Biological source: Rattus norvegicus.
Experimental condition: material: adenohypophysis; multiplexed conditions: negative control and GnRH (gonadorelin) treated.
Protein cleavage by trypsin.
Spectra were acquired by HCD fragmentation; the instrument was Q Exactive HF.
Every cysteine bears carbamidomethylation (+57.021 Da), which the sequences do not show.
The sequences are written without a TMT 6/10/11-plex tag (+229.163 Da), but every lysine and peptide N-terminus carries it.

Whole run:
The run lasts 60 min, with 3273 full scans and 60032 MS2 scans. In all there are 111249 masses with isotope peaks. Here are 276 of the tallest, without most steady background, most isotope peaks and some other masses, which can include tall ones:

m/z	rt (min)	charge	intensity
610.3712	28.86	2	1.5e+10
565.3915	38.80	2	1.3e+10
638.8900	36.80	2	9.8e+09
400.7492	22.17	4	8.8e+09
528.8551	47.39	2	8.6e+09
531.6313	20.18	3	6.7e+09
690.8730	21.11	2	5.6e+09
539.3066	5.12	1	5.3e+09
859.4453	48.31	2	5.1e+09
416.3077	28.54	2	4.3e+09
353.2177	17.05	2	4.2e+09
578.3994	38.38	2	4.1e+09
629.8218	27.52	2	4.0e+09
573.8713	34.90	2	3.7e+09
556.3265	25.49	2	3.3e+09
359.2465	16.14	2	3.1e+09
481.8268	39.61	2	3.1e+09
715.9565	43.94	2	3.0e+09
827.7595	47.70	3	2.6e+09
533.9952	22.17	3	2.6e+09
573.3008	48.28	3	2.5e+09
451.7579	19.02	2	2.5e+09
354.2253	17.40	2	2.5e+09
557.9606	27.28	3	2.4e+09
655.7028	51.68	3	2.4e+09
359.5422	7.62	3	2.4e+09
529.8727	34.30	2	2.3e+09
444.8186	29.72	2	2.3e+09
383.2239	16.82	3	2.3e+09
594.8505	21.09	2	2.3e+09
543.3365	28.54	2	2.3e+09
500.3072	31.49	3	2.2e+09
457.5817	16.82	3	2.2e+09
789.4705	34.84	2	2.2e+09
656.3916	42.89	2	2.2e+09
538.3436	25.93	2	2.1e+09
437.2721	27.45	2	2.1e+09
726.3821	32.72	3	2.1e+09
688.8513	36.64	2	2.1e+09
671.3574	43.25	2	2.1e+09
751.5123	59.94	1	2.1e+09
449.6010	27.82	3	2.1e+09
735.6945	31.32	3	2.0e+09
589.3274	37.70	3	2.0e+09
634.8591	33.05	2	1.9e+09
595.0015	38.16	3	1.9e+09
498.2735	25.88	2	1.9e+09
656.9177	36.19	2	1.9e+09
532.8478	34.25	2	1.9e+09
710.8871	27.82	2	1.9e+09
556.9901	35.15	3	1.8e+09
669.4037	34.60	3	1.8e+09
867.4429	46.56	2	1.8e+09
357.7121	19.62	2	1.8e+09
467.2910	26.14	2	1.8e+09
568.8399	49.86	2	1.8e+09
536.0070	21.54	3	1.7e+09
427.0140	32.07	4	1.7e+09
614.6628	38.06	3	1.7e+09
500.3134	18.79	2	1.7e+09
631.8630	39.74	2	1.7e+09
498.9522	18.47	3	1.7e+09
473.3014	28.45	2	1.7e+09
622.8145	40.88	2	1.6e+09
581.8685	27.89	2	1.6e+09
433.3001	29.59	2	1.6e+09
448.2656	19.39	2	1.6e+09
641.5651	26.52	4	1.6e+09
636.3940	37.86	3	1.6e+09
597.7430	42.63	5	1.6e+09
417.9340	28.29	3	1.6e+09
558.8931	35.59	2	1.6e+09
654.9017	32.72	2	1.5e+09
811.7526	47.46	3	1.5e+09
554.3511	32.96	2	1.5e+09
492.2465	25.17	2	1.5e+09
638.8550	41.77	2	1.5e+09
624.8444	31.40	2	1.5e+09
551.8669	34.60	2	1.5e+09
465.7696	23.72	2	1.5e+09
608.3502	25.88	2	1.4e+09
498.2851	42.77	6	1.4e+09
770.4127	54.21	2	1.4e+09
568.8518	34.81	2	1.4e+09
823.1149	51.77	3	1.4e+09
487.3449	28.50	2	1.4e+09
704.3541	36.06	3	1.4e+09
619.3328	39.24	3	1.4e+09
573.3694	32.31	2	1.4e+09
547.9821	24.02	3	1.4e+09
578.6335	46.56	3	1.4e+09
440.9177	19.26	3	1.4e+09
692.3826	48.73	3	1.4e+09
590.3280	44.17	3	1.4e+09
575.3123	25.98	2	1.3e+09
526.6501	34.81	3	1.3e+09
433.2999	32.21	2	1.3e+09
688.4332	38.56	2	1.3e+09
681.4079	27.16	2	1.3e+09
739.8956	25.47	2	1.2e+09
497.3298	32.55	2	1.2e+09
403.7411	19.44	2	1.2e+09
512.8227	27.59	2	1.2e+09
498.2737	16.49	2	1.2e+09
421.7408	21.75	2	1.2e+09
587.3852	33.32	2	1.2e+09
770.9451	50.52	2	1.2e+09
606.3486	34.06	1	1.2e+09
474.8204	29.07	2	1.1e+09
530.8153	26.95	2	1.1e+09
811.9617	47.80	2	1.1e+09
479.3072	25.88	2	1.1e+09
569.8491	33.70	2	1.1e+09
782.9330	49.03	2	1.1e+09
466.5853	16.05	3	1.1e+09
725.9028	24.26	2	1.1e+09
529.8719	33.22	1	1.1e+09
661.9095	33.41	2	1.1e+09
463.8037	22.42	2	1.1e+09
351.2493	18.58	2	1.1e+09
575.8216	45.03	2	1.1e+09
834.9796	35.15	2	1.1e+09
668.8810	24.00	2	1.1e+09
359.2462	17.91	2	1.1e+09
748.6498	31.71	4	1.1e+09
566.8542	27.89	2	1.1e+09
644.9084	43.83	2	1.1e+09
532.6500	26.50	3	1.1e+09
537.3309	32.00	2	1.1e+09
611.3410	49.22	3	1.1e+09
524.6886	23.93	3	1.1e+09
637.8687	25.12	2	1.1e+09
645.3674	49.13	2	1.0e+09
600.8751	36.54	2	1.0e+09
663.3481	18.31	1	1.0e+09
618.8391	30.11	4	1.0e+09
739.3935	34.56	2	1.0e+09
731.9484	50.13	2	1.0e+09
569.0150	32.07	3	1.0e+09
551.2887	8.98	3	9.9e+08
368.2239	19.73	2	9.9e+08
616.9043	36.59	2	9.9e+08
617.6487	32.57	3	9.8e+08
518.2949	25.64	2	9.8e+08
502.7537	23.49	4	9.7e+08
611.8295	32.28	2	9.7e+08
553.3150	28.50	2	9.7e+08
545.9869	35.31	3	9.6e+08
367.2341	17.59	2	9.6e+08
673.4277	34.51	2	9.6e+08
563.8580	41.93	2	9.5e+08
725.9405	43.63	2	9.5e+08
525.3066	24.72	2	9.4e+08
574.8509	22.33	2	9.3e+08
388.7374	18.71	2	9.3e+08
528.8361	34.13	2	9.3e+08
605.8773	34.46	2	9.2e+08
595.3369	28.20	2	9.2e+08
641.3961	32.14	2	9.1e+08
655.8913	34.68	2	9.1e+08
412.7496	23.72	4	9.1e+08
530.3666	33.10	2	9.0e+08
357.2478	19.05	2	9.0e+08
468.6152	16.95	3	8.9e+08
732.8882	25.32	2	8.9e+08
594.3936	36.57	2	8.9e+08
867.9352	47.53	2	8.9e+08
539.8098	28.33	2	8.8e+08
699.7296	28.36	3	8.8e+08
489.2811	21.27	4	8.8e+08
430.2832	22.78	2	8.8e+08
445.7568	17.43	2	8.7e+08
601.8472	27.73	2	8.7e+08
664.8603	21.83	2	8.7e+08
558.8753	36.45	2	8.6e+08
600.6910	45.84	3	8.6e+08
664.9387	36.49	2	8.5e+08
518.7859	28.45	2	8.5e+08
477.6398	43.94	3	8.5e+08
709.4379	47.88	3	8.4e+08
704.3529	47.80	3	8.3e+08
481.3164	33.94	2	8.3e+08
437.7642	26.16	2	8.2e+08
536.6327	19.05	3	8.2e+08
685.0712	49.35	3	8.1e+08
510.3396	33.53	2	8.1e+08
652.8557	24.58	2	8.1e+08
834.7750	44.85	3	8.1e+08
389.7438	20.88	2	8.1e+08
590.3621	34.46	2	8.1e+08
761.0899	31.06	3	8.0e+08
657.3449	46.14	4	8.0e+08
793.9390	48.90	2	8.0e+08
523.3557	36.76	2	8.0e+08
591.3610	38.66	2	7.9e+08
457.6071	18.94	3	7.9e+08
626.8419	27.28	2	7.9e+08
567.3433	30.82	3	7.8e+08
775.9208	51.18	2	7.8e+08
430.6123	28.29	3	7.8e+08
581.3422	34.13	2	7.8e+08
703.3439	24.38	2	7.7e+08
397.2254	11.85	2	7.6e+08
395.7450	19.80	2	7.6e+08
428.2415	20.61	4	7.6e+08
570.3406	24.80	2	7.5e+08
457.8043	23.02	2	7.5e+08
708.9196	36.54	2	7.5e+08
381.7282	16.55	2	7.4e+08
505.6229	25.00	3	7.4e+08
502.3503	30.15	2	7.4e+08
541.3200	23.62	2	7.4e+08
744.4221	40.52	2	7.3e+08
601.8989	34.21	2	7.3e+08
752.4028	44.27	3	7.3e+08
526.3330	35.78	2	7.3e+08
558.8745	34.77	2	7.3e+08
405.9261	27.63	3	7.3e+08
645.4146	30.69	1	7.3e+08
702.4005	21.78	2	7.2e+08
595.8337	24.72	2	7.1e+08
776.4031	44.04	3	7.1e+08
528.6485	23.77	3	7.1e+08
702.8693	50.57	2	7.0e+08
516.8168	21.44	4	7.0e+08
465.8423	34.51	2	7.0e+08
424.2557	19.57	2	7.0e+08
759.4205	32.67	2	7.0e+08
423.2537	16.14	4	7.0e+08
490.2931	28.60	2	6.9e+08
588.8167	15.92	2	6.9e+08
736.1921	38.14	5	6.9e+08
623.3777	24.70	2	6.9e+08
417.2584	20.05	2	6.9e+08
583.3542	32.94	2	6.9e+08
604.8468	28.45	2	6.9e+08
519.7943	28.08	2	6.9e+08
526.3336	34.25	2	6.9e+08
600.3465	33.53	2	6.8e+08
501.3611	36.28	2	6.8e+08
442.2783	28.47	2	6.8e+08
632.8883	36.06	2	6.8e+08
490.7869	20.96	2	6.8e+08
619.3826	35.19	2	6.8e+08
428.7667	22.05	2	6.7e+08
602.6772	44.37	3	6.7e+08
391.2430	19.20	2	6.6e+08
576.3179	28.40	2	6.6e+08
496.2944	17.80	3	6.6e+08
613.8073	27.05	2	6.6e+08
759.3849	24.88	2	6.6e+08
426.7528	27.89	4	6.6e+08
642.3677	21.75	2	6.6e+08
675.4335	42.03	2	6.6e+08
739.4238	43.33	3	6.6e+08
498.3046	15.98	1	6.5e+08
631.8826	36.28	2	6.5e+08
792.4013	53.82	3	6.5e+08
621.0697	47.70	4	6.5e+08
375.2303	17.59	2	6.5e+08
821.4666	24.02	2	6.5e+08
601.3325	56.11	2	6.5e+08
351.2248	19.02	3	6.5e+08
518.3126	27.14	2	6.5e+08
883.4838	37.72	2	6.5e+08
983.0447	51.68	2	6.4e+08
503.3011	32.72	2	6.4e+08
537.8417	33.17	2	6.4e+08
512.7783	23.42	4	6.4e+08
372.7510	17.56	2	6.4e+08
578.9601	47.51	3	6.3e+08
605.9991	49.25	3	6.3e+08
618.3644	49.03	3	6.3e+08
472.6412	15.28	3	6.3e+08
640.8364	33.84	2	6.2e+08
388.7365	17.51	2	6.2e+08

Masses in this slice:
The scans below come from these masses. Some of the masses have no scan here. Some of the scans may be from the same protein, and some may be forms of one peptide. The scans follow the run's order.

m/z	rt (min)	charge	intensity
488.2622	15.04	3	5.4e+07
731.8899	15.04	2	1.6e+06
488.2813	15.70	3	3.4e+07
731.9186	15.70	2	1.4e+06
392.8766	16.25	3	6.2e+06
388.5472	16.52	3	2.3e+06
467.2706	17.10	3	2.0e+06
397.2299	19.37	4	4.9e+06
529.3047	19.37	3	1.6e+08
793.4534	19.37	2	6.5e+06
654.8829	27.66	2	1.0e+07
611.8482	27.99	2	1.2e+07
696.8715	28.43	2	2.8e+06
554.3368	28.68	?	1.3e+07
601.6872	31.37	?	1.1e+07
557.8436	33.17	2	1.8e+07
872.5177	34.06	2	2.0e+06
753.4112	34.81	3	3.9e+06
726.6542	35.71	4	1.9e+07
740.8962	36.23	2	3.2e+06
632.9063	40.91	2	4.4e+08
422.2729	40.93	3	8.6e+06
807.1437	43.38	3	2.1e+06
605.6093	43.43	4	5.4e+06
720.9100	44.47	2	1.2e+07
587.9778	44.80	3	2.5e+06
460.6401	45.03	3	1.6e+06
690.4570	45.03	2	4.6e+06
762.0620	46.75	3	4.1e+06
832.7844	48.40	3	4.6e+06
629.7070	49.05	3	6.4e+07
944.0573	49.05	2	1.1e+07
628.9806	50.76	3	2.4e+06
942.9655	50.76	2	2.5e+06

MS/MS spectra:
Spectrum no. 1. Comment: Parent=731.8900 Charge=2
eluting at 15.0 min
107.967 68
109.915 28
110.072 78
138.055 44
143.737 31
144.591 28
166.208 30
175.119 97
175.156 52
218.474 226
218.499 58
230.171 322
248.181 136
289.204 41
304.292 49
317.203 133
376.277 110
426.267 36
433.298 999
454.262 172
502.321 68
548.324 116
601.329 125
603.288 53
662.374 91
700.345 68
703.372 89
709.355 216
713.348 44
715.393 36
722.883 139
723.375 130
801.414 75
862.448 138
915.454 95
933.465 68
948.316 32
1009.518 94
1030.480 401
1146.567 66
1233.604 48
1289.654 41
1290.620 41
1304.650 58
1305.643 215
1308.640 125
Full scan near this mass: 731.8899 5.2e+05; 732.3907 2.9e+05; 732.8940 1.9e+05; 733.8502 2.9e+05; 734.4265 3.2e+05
Explained peaks: 110.072 imm(H) | 230.171 whole tag | 317.203 b1 | 376.277 y1 | 426.267 a2 | 433.298 y2 | 454.262 b2 | 548.324 y3 | 601.329 b3 | 662.374 y4 | 722.883 p-18^2 | 723.375 p-17^2 | 801.414 b5 | 862.448 y6 | 915.454 b6 | 1009.518 y7 | 1030.480 b7 | 1146.567 y8
Potential peptides:
#1 SHFEANN(deam)GK (confident)

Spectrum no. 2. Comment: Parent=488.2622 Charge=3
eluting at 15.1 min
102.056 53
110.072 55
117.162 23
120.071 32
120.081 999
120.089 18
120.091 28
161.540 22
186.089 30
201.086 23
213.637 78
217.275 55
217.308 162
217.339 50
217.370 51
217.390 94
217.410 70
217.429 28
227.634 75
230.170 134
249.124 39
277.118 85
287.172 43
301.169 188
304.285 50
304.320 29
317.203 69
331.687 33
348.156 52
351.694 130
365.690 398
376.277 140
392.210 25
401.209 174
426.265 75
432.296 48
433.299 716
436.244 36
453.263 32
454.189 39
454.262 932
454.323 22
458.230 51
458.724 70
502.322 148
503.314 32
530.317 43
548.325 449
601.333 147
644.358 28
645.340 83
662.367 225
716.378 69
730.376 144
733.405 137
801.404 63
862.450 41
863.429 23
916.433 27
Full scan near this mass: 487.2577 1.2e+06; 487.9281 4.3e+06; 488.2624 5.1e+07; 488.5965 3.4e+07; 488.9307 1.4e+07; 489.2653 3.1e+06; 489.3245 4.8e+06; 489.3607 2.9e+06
Same neutral mass as scan 1, in a different charge state and at about the same time. Recurring here: scan 1's b2, b3, b5, y1, y2, y3, y4 and y6.
Explained peaks: 102.056 imm(E) | 110.072 imm(H) | 120.081 imm(F) | 186.089 internal AN | 201.086 internal EA | 227.634 b2^2 | 230.170 whole tag | 249.124 internal FE-28 | 277.118 internal FE | 301.169 b3^2 | 317.203 b1 | 331.687 y4^2 | 348.156 internal FEA | 365.690 b4^2 | 376.277 y1 | 401.209 b5^2 | 426.265 a2 | 433.299 y2 | 454.262 b2 | 458.230 b6^2 | 530.317 y3-18 | 548.325 y3 | 601.333 b3 | 644.358 y4-18 | 645.340 y4-17 | 662.367 y4 | 716.378 y5-17 | 730.376 b4 | 733.405 y5 | 801.404 b5 | 862.450 y6
Potential peptides:
#1 SHFEANN(deam)GK (confident)

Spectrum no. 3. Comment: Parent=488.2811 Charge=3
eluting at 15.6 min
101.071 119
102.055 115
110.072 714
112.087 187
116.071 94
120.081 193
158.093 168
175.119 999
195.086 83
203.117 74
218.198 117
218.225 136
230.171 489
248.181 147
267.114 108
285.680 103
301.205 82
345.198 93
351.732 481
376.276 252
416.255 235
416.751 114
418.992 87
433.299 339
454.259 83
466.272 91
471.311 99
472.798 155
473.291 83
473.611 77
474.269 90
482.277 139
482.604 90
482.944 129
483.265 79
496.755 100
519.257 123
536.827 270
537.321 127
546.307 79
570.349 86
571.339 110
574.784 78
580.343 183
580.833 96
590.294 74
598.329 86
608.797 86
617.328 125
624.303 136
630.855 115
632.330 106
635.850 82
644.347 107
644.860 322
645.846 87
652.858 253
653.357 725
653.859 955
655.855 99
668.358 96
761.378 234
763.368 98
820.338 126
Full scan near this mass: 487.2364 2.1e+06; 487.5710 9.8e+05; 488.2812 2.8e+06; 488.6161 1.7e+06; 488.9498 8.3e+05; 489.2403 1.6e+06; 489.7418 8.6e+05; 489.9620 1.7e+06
Explained peaks: 101.071 imm(Q) | 102.055 imm(E) | 112.087 imm(R-17) | 158.093 y1-17 | 175.119 y1 | 230.171 whole tag | 351.732 b2^2 | 416.255 b3^2 | 472.798 b4^2 | 482.277 p-18^3 | 482.604 p-17^3 | 519.257 y4 | 536.827 b5^2 | 571.339 b6-18^2 | 580.343 b6^2 | 632.330 y5 | 635.850 b7-18^2 | 644.860 b7^2 | 761.378 y6
Potential peptides:
#1 KDELQSER (confident)

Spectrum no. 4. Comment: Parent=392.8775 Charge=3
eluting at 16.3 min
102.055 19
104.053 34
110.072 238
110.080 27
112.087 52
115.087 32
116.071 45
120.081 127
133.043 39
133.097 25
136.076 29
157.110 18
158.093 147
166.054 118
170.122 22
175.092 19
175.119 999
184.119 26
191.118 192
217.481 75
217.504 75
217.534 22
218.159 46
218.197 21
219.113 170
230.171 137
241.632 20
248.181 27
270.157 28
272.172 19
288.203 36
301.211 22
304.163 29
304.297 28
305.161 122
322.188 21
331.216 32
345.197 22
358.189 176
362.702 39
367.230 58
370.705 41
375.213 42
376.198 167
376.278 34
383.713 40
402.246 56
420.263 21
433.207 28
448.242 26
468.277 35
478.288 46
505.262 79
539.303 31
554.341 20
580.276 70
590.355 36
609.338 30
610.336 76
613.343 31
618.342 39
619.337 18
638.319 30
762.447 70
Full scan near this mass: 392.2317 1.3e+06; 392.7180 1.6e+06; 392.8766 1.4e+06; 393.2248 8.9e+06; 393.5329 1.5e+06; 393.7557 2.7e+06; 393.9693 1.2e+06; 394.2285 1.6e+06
Explained peaks: 110.072 imm(H) | 112.087 imm(R-17) | 120.081 imm(F) | 133.043 imm(C(cam)) | 157.110 y1-18 | 158.093 y1-17 | 175.119 y1 | 230.171 whole tag | 270.157 y4^2 | 288.203 y2 | 331.216 b1 | 402.246 y3 | 478.288 b2 | 539.303 y4 | 638.319 b3
Potential peptides:
#1 TFCHNLR (confident)

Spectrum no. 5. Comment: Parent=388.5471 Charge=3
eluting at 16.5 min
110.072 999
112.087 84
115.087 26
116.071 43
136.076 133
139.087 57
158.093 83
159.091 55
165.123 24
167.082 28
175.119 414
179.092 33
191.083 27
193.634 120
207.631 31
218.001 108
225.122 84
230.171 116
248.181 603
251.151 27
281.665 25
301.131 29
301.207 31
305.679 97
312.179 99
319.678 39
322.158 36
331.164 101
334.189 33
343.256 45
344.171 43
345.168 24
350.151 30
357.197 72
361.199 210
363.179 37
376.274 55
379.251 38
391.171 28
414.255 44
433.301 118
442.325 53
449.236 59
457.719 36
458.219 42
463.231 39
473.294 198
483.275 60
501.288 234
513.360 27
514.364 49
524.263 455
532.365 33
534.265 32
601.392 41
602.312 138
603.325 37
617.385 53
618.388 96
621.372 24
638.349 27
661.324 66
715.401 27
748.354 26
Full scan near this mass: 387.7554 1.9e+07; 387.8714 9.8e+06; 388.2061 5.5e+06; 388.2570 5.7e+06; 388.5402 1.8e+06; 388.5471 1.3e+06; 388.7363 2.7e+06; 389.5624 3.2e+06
Explained peaks: 110.072 imm(H) | 112.087 imm(R-17) | 158.093 y1-17 | 159.091 imm(W) | 175.119 y1 | 225.122 y3^2 | 230.171 whole tag | 281.665 y4^2 | 301.207 b1 | 312.179 y2 | 449.236 y3 | 602.312 b3 | 715.401 b4
Potential peptides:
#1 AWDLHHR (probable)

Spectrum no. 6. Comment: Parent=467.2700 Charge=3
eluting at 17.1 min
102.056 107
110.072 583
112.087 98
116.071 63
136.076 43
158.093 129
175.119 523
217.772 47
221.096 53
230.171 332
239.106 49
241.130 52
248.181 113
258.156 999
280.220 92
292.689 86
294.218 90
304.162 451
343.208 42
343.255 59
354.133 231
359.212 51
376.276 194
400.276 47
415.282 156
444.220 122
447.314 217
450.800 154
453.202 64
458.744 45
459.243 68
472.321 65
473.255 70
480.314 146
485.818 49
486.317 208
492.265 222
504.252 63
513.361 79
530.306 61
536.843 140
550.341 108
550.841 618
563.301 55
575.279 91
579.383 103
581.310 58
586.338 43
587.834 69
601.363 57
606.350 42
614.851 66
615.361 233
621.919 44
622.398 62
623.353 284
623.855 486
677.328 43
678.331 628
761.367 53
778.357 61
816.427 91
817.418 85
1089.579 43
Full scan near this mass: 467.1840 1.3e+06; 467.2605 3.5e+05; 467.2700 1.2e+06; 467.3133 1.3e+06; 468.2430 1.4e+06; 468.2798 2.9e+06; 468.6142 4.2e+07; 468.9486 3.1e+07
Explained peaks: 102.056 imm(E) | 110.072 imm(H) | 230.171 whole tag | 292.689 y3^2 | 376.276 y1 | 447.314 y2 | 473.255 b2 | 504.252 b7-17^2 | 586.338 b3 | 816.427 b5
Potential peptides:
#1 NELTEHAK (probable)

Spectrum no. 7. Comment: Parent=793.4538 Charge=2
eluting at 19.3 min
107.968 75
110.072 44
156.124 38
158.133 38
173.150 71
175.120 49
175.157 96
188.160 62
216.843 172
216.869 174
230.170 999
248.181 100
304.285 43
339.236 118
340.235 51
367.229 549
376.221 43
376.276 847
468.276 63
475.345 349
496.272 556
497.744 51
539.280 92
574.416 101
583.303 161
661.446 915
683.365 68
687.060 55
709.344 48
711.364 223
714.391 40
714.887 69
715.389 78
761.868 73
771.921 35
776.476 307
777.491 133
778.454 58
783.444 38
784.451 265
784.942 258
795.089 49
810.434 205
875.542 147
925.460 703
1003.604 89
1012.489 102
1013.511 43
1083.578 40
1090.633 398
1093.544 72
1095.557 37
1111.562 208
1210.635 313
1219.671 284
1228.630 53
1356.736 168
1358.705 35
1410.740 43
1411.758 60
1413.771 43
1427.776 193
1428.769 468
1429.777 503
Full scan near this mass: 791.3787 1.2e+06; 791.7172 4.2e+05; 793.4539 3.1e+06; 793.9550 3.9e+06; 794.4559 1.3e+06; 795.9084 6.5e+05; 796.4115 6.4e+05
Explained peaks: 110.072 imm(H) | 230.170 whole tag | 339.236 a1 | 367.229 b1 | 376.276 y1 | 468.276 a2 | 475.345 y2 | 496.272 b2 | 497.744 b7-18^2 | 574.416 y3 | 583.303 b3 | 661.446 y4 | 683.365 a4 | 711.364 b4 | 776.476 y5 | 784.451 p-18^2 | 784.942 p-17^2 | 810.434 b5 | 875.542 y6 | 925.460 b6 | 1003.604 y7 | 1012.489 b7 | 1090.633 y8 | 1093.544 b8-18 | 1111.562 b8 | 1210.635 b9 | 1219.671 y9
Potential peptides:
#1 HESQVDSVVK (confident)

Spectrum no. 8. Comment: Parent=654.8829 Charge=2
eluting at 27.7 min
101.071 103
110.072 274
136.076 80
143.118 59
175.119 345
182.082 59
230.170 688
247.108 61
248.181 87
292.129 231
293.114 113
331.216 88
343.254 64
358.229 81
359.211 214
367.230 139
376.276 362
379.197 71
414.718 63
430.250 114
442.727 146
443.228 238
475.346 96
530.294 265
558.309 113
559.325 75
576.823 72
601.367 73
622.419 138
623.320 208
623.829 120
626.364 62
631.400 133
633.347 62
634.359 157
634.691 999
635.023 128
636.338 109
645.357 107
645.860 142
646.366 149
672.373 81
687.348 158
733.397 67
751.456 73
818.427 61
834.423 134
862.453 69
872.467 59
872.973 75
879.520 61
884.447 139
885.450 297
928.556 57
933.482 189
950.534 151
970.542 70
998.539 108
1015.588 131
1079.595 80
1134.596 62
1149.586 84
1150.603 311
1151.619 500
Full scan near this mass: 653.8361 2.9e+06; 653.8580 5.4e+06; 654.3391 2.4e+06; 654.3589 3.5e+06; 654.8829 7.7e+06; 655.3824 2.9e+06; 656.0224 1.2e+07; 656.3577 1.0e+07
Explained peaks: 101.071 imm(Q) | 230.170 whole tag | 331.216 a1 | 359.211 b1 | 367.230 y4-18^2 | 376.276 y1 | 430.250 b2 | 475.346 y2 | 558.309 b3 | 622.419 y3 | 646.366 p-17^2 | 687.348 b4 | 751.456 y4 | 834.423 b5 | 879.520 y5 | 933.482 b6 | 950.534 y6
Potential peptides:
#1 EAQEFVK (confident)

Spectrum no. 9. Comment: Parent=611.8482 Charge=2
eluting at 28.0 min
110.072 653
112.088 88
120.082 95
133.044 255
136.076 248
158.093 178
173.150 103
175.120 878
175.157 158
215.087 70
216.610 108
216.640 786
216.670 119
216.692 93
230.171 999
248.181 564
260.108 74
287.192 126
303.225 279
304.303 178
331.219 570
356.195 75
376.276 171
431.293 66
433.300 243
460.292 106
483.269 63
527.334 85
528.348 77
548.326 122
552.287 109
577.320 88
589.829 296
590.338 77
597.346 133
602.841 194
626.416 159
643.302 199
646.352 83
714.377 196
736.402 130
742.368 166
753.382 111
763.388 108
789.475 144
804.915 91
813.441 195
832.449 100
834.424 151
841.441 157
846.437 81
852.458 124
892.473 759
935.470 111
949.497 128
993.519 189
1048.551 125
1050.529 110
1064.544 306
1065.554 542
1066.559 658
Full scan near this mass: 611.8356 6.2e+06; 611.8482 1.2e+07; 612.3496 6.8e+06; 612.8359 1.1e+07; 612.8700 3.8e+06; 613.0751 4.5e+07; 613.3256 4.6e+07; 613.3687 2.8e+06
Explained peaks: 112.088 imm(R-17) | 133.044 imm(C(cam)) | 136.076 imm(Y) | 158.093 y1-17 | 175.120 y1 | 230.171 whole tag | 303.225 a1 | 331.219 b1 | 527.334 b3 | 602.841 p-18^2 | 626.416 b4 | 789.475 b5 | 892.473 y7 | 949.497 b6 | 1048.551 b7
Potential peptides:
#1 TPVVYCVR (likely)

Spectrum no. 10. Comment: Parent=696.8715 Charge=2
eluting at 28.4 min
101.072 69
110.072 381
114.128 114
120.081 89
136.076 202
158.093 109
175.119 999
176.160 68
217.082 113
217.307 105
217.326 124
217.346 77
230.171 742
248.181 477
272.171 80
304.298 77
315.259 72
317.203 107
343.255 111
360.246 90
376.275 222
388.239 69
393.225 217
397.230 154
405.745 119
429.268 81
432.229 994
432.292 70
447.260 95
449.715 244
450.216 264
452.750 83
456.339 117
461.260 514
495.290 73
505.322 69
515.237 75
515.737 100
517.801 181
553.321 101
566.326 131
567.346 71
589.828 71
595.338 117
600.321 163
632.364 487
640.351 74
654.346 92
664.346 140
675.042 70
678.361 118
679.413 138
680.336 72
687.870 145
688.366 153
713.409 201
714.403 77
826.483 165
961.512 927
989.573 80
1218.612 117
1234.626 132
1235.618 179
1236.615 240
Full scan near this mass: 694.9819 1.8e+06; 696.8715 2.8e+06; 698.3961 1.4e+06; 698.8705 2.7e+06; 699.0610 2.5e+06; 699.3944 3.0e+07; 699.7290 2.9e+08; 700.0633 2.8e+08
Explained peaks: 136.076 imm(Y) | 158.093 y1-17 | 175.119 y1 | 230.171 whole tag | 317.203 b1 | 432.229 b2 | 600.321 b4 | 680.336 y5 | 687.870 p-18^2 | 688.366 p-18^2 iso1 | 713.409 b5 | 826.483 b6 | 961.512 y8 | 1218.612 b9
Potential peptides:
#1 SDPAILYNDR (confident)

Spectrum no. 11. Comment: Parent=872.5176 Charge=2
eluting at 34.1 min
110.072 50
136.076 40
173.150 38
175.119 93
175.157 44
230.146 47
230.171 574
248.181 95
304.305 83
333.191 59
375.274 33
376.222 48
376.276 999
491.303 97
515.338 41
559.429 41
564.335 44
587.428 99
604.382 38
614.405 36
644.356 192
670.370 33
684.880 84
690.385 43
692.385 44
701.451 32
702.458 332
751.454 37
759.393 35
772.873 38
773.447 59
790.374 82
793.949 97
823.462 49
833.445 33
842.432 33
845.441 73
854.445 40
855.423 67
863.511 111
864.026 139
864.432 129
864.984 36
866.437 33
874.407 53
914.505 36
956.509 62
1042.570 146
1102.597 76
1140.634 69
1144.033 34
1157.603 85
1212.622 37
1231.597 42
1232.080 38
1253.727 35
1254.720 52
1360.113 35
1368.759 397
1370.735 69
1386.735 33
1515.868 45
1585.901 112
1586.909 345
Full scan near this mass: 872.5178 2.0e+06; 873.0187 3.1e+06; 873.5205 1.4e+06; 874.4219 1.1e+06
Explained peaks: 136.076 imm(Y) | 230.171 whole tag | 376.276 y1 | 491.303 y2 | 559.429 a1 | 587.428 b1 | 604.382 y3 | 684.880 b7^2 | 702.458 b2 | 751.454 y4 | 863.511 p-18^2 | 914.505 y5 | 1042.570 y6 | 1140.634 b5 | 1157.603 y7 | 1253.727 b6 | 1254.720 b6 iso1 | 1368.759 b7
Potential peptides:
#1 KDQYFLDK (confident)

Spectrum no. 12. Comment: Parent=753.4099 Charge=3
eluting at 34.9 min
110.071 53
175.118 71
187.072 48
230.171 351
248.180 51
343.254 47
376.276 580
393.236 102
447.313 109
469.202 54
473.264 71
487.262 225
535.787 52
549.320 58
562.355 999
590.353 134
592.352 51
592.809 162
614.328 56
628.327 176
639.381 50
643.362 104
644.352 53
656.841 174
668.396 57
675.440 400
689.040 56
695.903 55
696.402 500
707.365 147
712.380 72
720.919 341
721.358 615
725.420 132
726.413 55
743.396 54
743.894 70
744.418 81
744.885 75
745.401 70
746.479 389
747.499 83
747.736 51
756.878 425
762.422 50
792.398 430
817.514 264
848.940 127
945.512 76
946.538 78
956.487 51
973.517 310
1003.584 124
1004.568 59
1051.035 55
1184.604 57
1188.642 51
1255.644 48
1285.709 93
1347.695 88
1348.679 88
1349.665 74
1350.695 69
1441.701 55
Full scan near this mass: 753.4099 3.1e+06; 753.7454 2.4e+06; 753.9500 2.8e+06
Explained peaks: 187.072 internal GE | 230.171 whole tag | 376.276 y1 | 469.202 internal PGGAGE | 487.262 b6^2 | 535.787 b7^2 | 562.355 y2 | 592.809 b9^2 | 628.327 b10^2 | 643.362 y11^2 | 644.352 b3 | 656.841 b11^2 | 675.440 y3 | 721.358 b12^2 | 725.420 b4-18 | 746.479 y4 | 747.736 p-17^3 | 756.878 b13^2 | 792.398 b14^2 | 817.514 y5 | 848.940 b15^2 | 956.487 b6-17 | 973.517 b6 | 1003.584 y7 | 1184.604 b9 | 1255.644 b10 | 1285.709 y11 | 1441.701 b12
Potential peptides:
#1 REEVTEPGGAGEAALWK (confident)

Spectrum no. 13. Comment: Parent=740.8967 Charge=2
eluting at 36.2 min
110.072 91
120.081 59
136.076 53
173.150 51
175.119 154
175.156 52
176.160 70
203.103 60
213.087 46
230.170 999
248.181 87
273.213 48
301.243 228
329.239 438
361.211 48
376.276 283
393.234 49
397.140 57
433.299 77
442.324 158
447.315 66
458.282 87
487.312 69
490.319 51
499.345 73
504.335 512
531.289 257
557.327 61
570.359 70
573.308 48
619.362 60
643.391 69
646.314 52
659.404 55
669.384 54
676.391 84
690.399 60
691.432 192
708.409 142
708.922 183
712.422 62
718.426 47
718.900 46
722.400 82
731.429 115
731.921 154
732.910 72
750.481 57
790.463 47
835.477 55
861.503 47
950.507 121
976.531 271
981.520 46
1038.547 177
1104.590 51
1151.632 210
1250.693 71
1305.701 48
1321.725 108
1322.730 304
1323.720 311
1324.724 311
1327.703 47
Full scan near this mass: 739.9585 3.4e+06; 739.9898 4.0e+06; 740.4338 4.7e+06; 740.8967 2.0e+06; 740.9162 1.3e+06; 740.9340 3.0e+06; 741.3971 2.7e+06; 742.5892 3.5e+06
Explained peaks: 136.076 imm(Y) | 175.119 y1 | 230.170 whole tag | 301.243 a1 | 329.239 b1 | 458.282 b2 | 531.289 y4 | 646.314 y5 | 722.400 b4 | 835.477 b5 | 950.507 b6
Potential peptides:
#1 VETYLN(deam)ENLR (confident)

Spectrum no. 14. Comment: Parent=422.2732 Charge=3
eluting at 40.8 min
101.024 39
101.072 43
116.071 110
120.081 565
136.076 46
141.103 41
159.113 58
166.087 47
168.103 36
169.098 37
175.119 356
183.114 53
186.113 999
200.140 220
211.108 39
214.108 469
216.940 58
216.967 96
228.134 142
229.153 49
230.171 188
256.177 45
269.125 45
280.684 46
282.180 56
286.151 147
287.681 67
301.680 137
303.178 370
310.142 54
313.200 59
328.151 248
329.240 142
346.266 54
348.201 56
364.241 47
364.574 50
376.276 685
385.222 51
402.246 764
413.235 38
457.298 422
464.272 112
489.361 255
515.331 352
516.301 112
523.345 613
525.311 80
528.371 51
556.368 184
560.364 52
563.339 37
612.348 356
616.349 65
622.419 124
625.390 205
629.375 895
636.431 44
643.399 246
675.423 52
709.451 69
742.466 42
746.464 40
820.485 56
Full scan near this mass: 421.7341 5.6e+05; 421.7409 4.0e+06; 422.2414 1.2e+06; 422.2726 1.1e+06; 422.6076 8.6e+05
Explained peaks: 101.072 imm(Q) | 120.081 imm(F) | 230.171 whole tag | 329.240 b1 | 376.276 y1 | 457.298 b2 | 523.345 y2 | 528.371 a3 | 556.368 b3 | 622.419 y3 | 625.390 b4-18 | 643.399 b4 | 709.451 y4 | 742.466 b5
Potential peptides:
#1 VQVSVFK (confident)

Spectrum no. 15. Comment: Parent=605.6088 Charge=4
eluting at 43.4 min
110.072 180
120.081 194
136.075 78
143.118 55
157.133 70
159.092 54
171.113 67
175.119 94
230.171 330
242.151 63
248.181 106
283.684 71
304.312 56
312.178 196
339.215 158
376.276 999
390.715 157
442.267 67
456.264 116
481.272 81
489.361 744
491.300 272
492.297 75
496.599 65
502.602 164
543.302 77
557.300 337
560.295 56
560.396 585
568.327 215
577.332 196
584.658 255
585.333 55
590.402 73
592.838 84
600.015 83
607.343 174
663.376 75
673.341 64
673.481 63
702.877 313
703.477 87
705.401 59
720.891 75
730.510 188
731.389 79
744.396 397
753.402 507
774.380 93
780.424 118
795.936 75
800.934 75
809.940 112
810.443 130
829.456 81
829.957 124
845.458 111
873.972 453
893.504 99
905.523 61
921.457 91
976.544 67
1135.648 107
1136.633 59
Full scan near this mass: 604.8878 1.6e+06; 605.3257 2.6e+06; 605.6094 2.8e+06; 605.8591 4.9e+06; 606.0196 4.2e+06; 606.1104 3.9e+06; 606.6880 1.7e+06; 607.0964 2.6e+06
Explained peaks: 110.072 imm(H) | 143.118 internal GL-28 | 171.113 internal GL | 230.171 whole tag | 242.151 internal QL | 376.276 y1 | 489.361 y2 | 502.602 b11^3 | 560.396 y3 | 568.327 b7^2 | 673.481 y4 | 702.877 b10^2 | 730.510 y5 | 744.396 b11-18^2 | 753.402 b11^2 | 800.934 b12-18^2 | 809.940 b12^2 | 810.443 b12^2 iso1 | 845.458 b13^2 | 873.972 b14^2 | 893.504 b5 | 1135.648 b7
Potential peptides:
#1 RLEHQLEPGDTLAGLALK (confident)

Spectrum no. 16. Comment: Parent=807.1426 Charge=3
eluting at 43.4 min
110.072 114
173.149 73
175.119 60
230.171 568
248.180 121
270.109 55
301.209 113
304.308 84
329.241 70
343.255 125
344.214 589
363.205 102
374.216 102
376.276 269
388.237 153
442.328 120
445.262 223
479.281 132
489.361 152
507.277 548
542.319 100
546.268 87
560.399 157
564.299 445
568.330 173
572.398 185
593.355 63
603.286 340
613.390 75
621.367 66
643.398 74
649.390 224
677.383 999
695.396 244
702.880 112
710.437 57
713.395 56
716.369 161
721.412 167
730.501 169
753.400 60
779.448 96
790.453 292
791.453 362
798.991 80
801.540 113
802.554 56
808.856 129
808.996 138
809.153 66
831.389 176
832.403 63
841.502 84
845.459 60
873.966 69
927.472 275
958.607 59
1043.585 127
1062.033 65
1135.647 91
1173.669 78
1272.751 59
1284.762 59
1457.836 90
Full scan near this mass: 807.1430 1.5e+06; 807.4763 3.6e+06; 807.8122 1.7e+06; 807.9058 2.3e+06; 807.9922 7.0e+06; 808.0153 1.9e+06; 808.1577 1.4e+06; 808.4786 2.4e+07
The same neutral mass as scan 15, at another charge and at about the same time. Recurring here: scan 15's b10^2, b11^2, b13^2, b14^2, y1, y2, y3 and y5.
Explained peaks: 110.072 imm(H) | 230.171 whole tag | 376.276 y1 | 489.361 y2 | 560.399 y3 | 568.330 b7^2 | 702.880 b10^2 | 730.501 y5 | 753.400 b11^2 | 801.540 y6 | 845.459 b13^2 | 873.966 b14^2 | 1135.647 b7 | 1284.762 y11
Potential peptides:
#1 RLEHQLEPGDTLAGLALK (confident)

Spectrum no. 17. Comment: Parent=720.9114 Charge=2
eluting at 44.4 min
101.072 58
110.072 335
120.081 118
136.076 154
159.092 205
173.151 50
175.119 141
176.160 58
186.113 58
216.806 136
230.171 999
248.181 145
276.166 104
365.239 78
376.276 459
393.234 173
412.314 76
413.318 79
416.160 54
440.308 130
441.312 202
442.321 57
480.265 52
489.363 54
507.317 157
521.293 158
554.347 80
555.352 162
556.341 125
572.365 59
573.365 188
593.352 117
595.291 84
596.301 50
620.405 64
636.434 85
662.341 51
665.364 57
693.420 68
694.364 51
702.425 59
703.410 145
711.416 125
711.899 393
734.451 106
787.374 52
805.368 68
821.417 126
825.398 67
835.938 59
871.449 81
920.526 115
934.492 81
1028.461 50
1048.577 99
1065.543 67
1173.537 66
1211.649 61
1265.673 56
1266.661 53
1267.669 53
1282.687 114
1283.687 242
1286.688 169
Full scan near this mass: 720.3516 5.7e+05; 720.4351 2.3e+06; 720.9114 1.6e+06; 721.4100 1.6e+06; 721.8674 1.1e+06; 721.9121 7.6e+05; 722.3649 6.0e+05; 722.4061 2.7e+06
Explained peaks: 101.072 imm(Q) | 136.076 imm(Y) | 159.092 imm(W) | 230.171 whole tag | 365.239 a1 | 376.276 y1 | 393.234 b1 | 507.317 y2 | 521.293 b2 | 620.405 y3 | 711.899 p-18^2 | 734.451 y4 | 821.417 b4 | 920.526 y5 | 934.492 b5 | 1048.577 y6 | 1065.543 b6
Potential peptides:
#1 YQWNIMK (confident)

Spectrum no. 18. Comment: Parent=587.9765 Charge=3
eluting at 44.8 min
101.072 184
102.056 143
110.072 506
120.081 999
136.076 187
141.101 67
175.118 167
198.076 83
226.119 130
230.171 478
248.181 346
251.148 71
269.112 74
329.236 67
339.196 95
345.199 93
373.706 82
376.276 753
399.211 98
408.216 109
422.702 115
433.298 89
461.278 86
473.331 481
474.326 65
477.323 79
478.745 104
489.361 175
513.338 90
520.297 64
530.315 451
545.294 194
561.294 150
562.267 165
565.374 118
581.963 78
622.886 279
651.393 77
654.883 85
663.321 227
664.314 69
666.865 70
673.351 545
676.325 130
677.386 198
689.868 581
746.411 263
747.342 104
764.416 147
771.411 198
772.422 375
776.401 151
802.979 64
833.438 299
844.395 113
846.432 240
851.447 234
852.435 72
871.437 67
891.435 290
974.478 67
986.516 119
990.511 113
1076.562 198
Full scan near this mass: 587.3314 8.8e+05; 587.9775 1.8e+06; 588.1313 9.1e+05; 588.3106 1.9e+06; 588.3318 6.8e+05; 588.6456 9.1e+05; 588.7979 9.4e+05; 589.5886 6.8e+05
Explained peaks: 101.072 imm(Q) | 102.056 imm(E) | 110.072 imm(H) | 136.076 imm(Y) | 175.118 y1 | 230.171 whole tag | 399.211 y3 | 545.294 b2 | 562.267 y4 | 663.321 y5 | 673.351 b3 | 772.422 b4 | 776.401 y6 | 891.435 y7 | 986.516 b6 | 990.511 y8
Potential peptides:
#1 WEQVVDLTYSHR (confident)

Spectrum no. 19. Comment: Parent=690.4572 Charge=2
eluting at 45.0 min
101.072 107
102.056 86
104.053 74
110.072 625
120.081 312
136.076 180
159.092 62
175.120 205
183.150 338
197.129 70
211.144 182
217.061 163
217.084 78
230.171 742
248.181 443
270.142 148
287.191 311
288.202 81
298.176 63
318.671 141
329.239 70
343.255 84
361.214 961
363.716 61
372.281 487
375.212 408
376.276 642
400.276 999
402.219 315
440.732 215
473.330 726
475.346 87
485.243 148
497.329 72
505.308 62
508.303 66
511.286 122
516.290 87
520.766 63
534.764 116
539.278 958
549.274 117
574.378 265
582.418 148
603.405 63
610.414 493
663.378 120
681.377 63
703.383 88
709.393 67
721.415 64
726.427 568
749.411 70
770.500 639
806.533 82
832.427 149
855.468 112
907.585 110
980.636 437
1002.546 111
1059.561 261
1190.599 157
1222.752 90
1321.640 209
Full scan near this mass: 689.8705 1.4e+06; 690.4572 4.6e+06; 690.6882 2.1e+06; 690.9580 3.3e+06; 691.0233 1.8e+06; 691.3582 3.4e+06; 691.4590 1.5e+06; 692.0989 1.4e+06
Explained peaks: 230.171 whole tag | 287.191 b1 | 298.176 internal PVT | 372.281 a2 | 376.276 y1 | 400.276 b2 | 473.330 y2 | 497.329 b3 | 574.378 y3 | 582.418 a4 | 610.414 b4 | 770.500 y5 | 806.533 b6 | 907.585 b7 | 980.636 y7
Potential peptides:
#1 GIPIPVTPK (confident)

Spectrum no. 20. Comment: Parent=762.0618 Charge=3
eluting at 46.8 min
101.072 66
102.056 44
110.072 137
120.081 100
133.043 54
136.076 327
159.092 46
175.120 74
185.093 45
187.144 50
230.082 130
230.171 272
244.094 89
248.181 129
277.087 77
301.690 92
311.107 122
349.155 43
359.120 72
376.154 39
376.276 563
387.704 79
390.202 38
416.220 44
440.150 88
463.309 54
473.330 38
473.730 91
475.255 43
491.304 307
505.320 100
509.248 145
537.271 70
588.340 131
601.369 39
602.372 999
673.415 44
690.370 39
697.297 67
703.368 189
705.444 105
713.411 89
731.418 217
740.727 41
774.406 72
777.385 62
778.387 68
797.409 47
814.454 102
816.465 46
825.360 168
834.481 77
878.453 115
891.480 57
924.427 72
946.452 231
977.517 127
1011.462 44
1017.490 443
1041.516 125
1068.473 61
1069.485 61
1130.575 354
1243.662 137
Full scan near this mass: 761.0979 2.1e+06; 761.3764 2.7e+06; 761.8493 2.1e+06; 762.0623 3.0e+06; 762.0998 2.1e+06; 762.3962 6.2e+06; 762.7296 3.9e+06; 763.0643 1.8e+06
Explained peaks: 102.056 imm(E) | 136.076 imm(Y) | 230.171 whole tag | 244.094 internal DAG | 277.087 internal M(ox)E | 301.690 y3^2 | 311.107 internal YM(ox) | 359.120 internal DAGD | 376.276 y1 | 440.150 internal YM(ox)E | 475.255 b2 | 505.320 y2 | 588.340 b3 | 602.372 y3 | 703.368 b4 | 713.411 y4-18 | 731.418 y4 | 740.727 p-64^3 | 774.406 b5 | 814.454 y5-64 | 878.453 y5 | 946.452 b7 | 977.517 y6-64 | 1017.490 b8 | 1041.516 y6 | 1130.575 b9 | 1243.662 b10
Potential peptides:
#1 NMIDAGDALIYM(ox)EPEK (confident)

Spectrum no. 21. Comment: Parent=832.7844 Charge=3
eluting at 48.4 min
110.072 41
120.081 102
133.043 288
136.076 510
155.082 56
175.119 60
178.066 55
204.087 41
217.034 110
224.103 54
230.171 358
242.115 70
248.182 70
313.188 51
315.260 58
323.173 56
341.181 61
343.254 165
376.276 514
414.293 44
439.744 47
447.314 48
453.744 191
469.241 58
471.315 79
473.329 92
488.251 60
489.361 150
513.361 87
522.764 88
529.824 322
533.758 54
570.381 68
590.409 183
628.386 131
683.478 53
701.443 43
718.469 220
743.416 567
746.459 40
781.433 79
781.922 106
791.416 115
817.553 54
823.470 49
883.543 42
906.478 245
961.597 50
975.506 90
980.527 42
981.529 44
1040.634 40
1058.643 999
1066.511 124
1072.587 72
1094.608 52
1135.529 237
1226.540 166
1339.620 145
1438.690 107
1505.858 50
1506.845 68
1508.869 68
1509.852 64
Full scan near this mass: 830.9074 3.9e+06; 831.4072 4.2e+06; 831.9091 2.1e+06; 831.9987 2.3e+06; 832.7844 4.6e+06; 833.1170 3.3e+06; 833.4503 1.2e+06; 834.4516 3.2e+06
Explained peaks: 133.043 imm(C(cam)) | 136.076 imm(Y) | 155.082 internal PG | 224.103 internal PGS-18 | 230.171 whole tag | 242.115 internal PGS | 341.181 internal VPGS | 376.276 y1 | 414.293 b2 | 469.241 internal PGSVQ | 489.361 y2 | 513.361 b3 | 529.824 y8^2 | 590.409 y3 | 628.386 b4 | 701.443 y4-17 | 718.469 y4 | 743.416 b5 | 906.478 b6 | 961.597 y7 | 1040.634 y8-18 | 1058.643 y8 | 1066.511 b7 | 1226.540 b8 | 1339.620 b9 | 1438.690 b10
Potential peptides:
#1 ALVDDYCCLVPGSVQTLK (confident)

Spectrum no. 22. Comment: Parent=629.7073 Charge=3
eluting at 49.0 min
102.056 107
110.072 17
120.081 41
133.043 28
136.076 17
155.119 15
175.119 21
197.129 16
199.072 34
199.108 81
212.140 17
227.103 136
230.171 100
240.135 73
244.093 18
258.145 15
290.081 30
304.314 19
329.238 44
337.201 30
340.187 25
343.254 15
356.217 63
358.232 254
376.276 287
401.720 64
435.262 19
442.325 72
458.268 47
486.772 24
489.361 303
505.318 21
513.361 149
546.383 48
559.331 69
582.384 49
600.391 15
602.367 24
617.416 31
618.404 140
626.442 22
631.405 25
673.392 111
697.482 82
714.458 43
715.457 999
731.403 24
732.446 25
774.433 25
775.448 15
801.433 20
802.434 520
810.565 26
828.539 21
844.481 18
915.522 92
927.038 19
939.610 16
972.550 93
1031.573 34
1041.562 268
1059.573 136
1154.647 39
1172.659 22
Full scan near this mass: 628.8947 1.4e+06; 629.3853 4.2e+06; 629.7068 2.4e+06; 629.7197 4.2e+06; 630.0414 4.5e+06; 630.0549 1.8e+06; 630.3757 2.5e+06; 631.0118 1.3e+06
Explained peaks: 102.056 imm(E) | 133.043 imm(C(cam)) | 199.108 internal PE-28 | 227.103 internal PE | 230.171 whole tag | 240.135 internal LGS-18 | 258.145 internal LGS | 290.081 internal CE | 329.238 b1 | 340.187 internal LPE | 358.232 y4^2 | 376.276 y1 | 442.325 b2 | 489.361 y2 | 513.361 b3 | 600.391 y3-18 | 618.404 y3 | 673.392 b4 | 715.457 y4 | 802.434 b5 | 828.539 y5 | 915.522 b6 | 1031.573 a8 | 1041.562 b8-18 | 1059.573 b8 | 1154.647 b9-18 | 1172.659 b9
Potential peptides:
#1 VIACELGSLPELK (confident)
Likely also present: ILGLAIESQDAGIK, charge 3, m/z 629.39; its peaks: 546.383 y3 | 617.416 y4 | 626.442 b4 | 697.482 b5 | 732.446 y5 | 810.565 b6 | 939.610 b7

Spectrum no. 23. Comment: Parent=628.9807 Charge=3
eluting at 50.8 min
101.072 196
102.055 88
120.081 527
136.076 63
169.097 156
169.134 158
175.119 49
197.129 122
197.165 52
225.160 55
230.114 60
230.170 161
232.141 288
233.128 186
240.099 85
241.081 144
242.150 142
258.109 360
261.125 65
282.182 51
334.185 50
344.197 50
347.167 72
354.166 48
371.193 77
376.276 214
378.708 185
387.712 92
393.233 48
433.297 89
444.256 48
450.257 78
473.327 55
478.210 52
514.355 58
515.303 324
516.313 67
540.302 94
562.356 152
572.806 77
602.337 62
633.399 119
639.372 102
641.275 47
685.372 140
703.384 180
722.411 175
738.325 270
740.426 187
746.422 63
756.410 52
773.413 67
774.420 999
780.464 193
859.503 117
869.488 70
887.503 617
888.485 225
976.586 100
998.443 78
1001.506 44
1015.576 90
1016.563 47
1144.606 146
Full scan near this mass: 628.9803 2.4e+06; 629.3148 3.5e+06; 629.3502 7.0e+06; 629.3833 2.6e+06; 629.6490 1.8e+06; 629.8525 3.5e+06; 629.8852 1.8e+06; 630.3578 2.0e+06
Explained peaks: 120.081 imm(F) | 136.076 imm(Y) | 175.119 y1 | 230.170 whole tag | 232.141 y2 | 347.167 y3 | 393.233 b1 | 478.210 y4 | 540.302 b2 | 639.372 b3 | 641.275 y5 | 722.411 b4-18 | 738.325 y6 | 740.426 b4 | 869.488 b5-18 | 998.443 y8
Potential peptides:
#1 YFVTFPYPYMN(deam)GR (confident)

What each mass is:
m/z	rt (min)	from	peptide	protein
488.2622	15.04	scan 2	SHFEANN(deam)GK	Lars1
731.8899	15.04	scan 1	SHFEANN(deam)GK	Lars1
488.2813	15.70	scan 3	KDELQSER	Smc3
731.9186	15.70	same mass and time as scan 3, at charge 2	KDELQSER	Smc3
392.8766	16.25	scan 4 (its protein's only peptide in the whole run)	TFCHNLR	Brpf1 (rests on one peptide)
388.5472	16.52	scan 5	AWDLHHR	Pde1c
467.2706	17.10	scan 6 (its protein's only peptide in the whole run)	NELTEHAK	Ncoa4 (rests on one peptide)
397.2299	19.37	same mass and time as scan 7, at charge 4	HESQVDSVVK	Reep5
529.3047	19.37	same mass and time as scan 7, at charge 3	HESQVDSVVK	Reep5
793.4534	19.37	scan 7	HESQVDSVVK	Reep5
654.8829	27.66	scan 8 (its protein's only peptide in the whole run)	EAQEFVK	Baiap3 (rests on one peptide)
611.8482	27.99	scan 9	TPVVYCVR (uncertain)	Ints15, if the peptide is right
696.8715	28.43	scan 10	SDPAILYNDR	Pde1c
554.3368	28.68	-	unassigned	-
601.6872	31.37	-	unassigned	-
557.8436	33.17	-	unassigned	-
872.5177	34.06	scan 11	KDQYFLDK	Smc3
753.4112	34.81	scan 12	REEVTEPGGAGEAALWK	Tdrkh
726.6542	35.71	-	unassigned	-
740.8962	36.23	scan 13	VETYLN(deam)ENLR	Smc3
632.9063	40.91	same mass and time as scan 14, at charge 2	VQVSVFK	Ass1
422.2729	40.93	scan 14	VQVSVFK	Ass1
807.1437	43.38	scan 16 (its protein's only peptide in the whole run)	RLEHQLEPGDTLAGLALK	Lysmd1 (rests on one peptide)
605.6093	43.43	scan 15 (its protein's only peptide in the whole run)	RLEHQLEPGDTLAGLALK	Lysmd1 (rests on one peptide)
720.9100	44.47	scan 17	YQWNIMK	Lars1
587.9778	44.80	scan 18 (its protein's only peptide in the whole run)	WEQVVDLTYSHR	Hectd3 (rests on one peptide)
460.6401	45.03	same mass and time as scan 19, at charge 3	GIPIPVTPK	Ass1
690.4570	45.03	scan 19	GIPIPVTPK	Ass1
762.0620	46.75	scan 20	NMIDAGDALIYM(ox)EPEK	Lars1
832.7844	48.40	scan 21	ALVDDYCCLVPGSVQTLK	Ints15
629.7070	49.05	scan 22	VIACELGSLPELK	Lars1
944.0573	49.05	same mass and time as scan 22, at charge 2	VIACELGSLPELK	Lars1
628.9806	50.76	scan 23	YFVTFPYPYMN(deam)GR	Lars1
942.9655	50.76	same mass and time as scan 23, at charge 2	YFVTFPYPYMN(deam)GR	Lars1

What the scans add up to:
- Scans 1, 2, 17, 20, 22 and 23: 5 peptides of Leucine--tRNA ligase, cytoplasmic (Lars1, Q5PPJ6). These scans cover residues 48-60, 158-164, 499-514, 959-967 and 973-985 of its 1178 residues.
- Scans 3, 11 and 13: 3 peptides of Structural maintenance of chromosomes protein 3 (Smc3, P97690). These scans cover residues 106-113, 462-469 and 828-837 of its 1191 residues.
- Scans 5 and 10: 2 peptides of Dual specificity calcium/calmodulin-dependent 3',5'-cyclic nucleotide phosphodiesterase 1C (Pde1c, Q63421). These scans cover residues 345-354 and 443-449 of its 768 residues.
- Scans 14 and 19: 2 peptides of Argininosuccinate synthase (Ass1, P09034). These scans cover residues 168-176 and 349-355 of its 412 residues.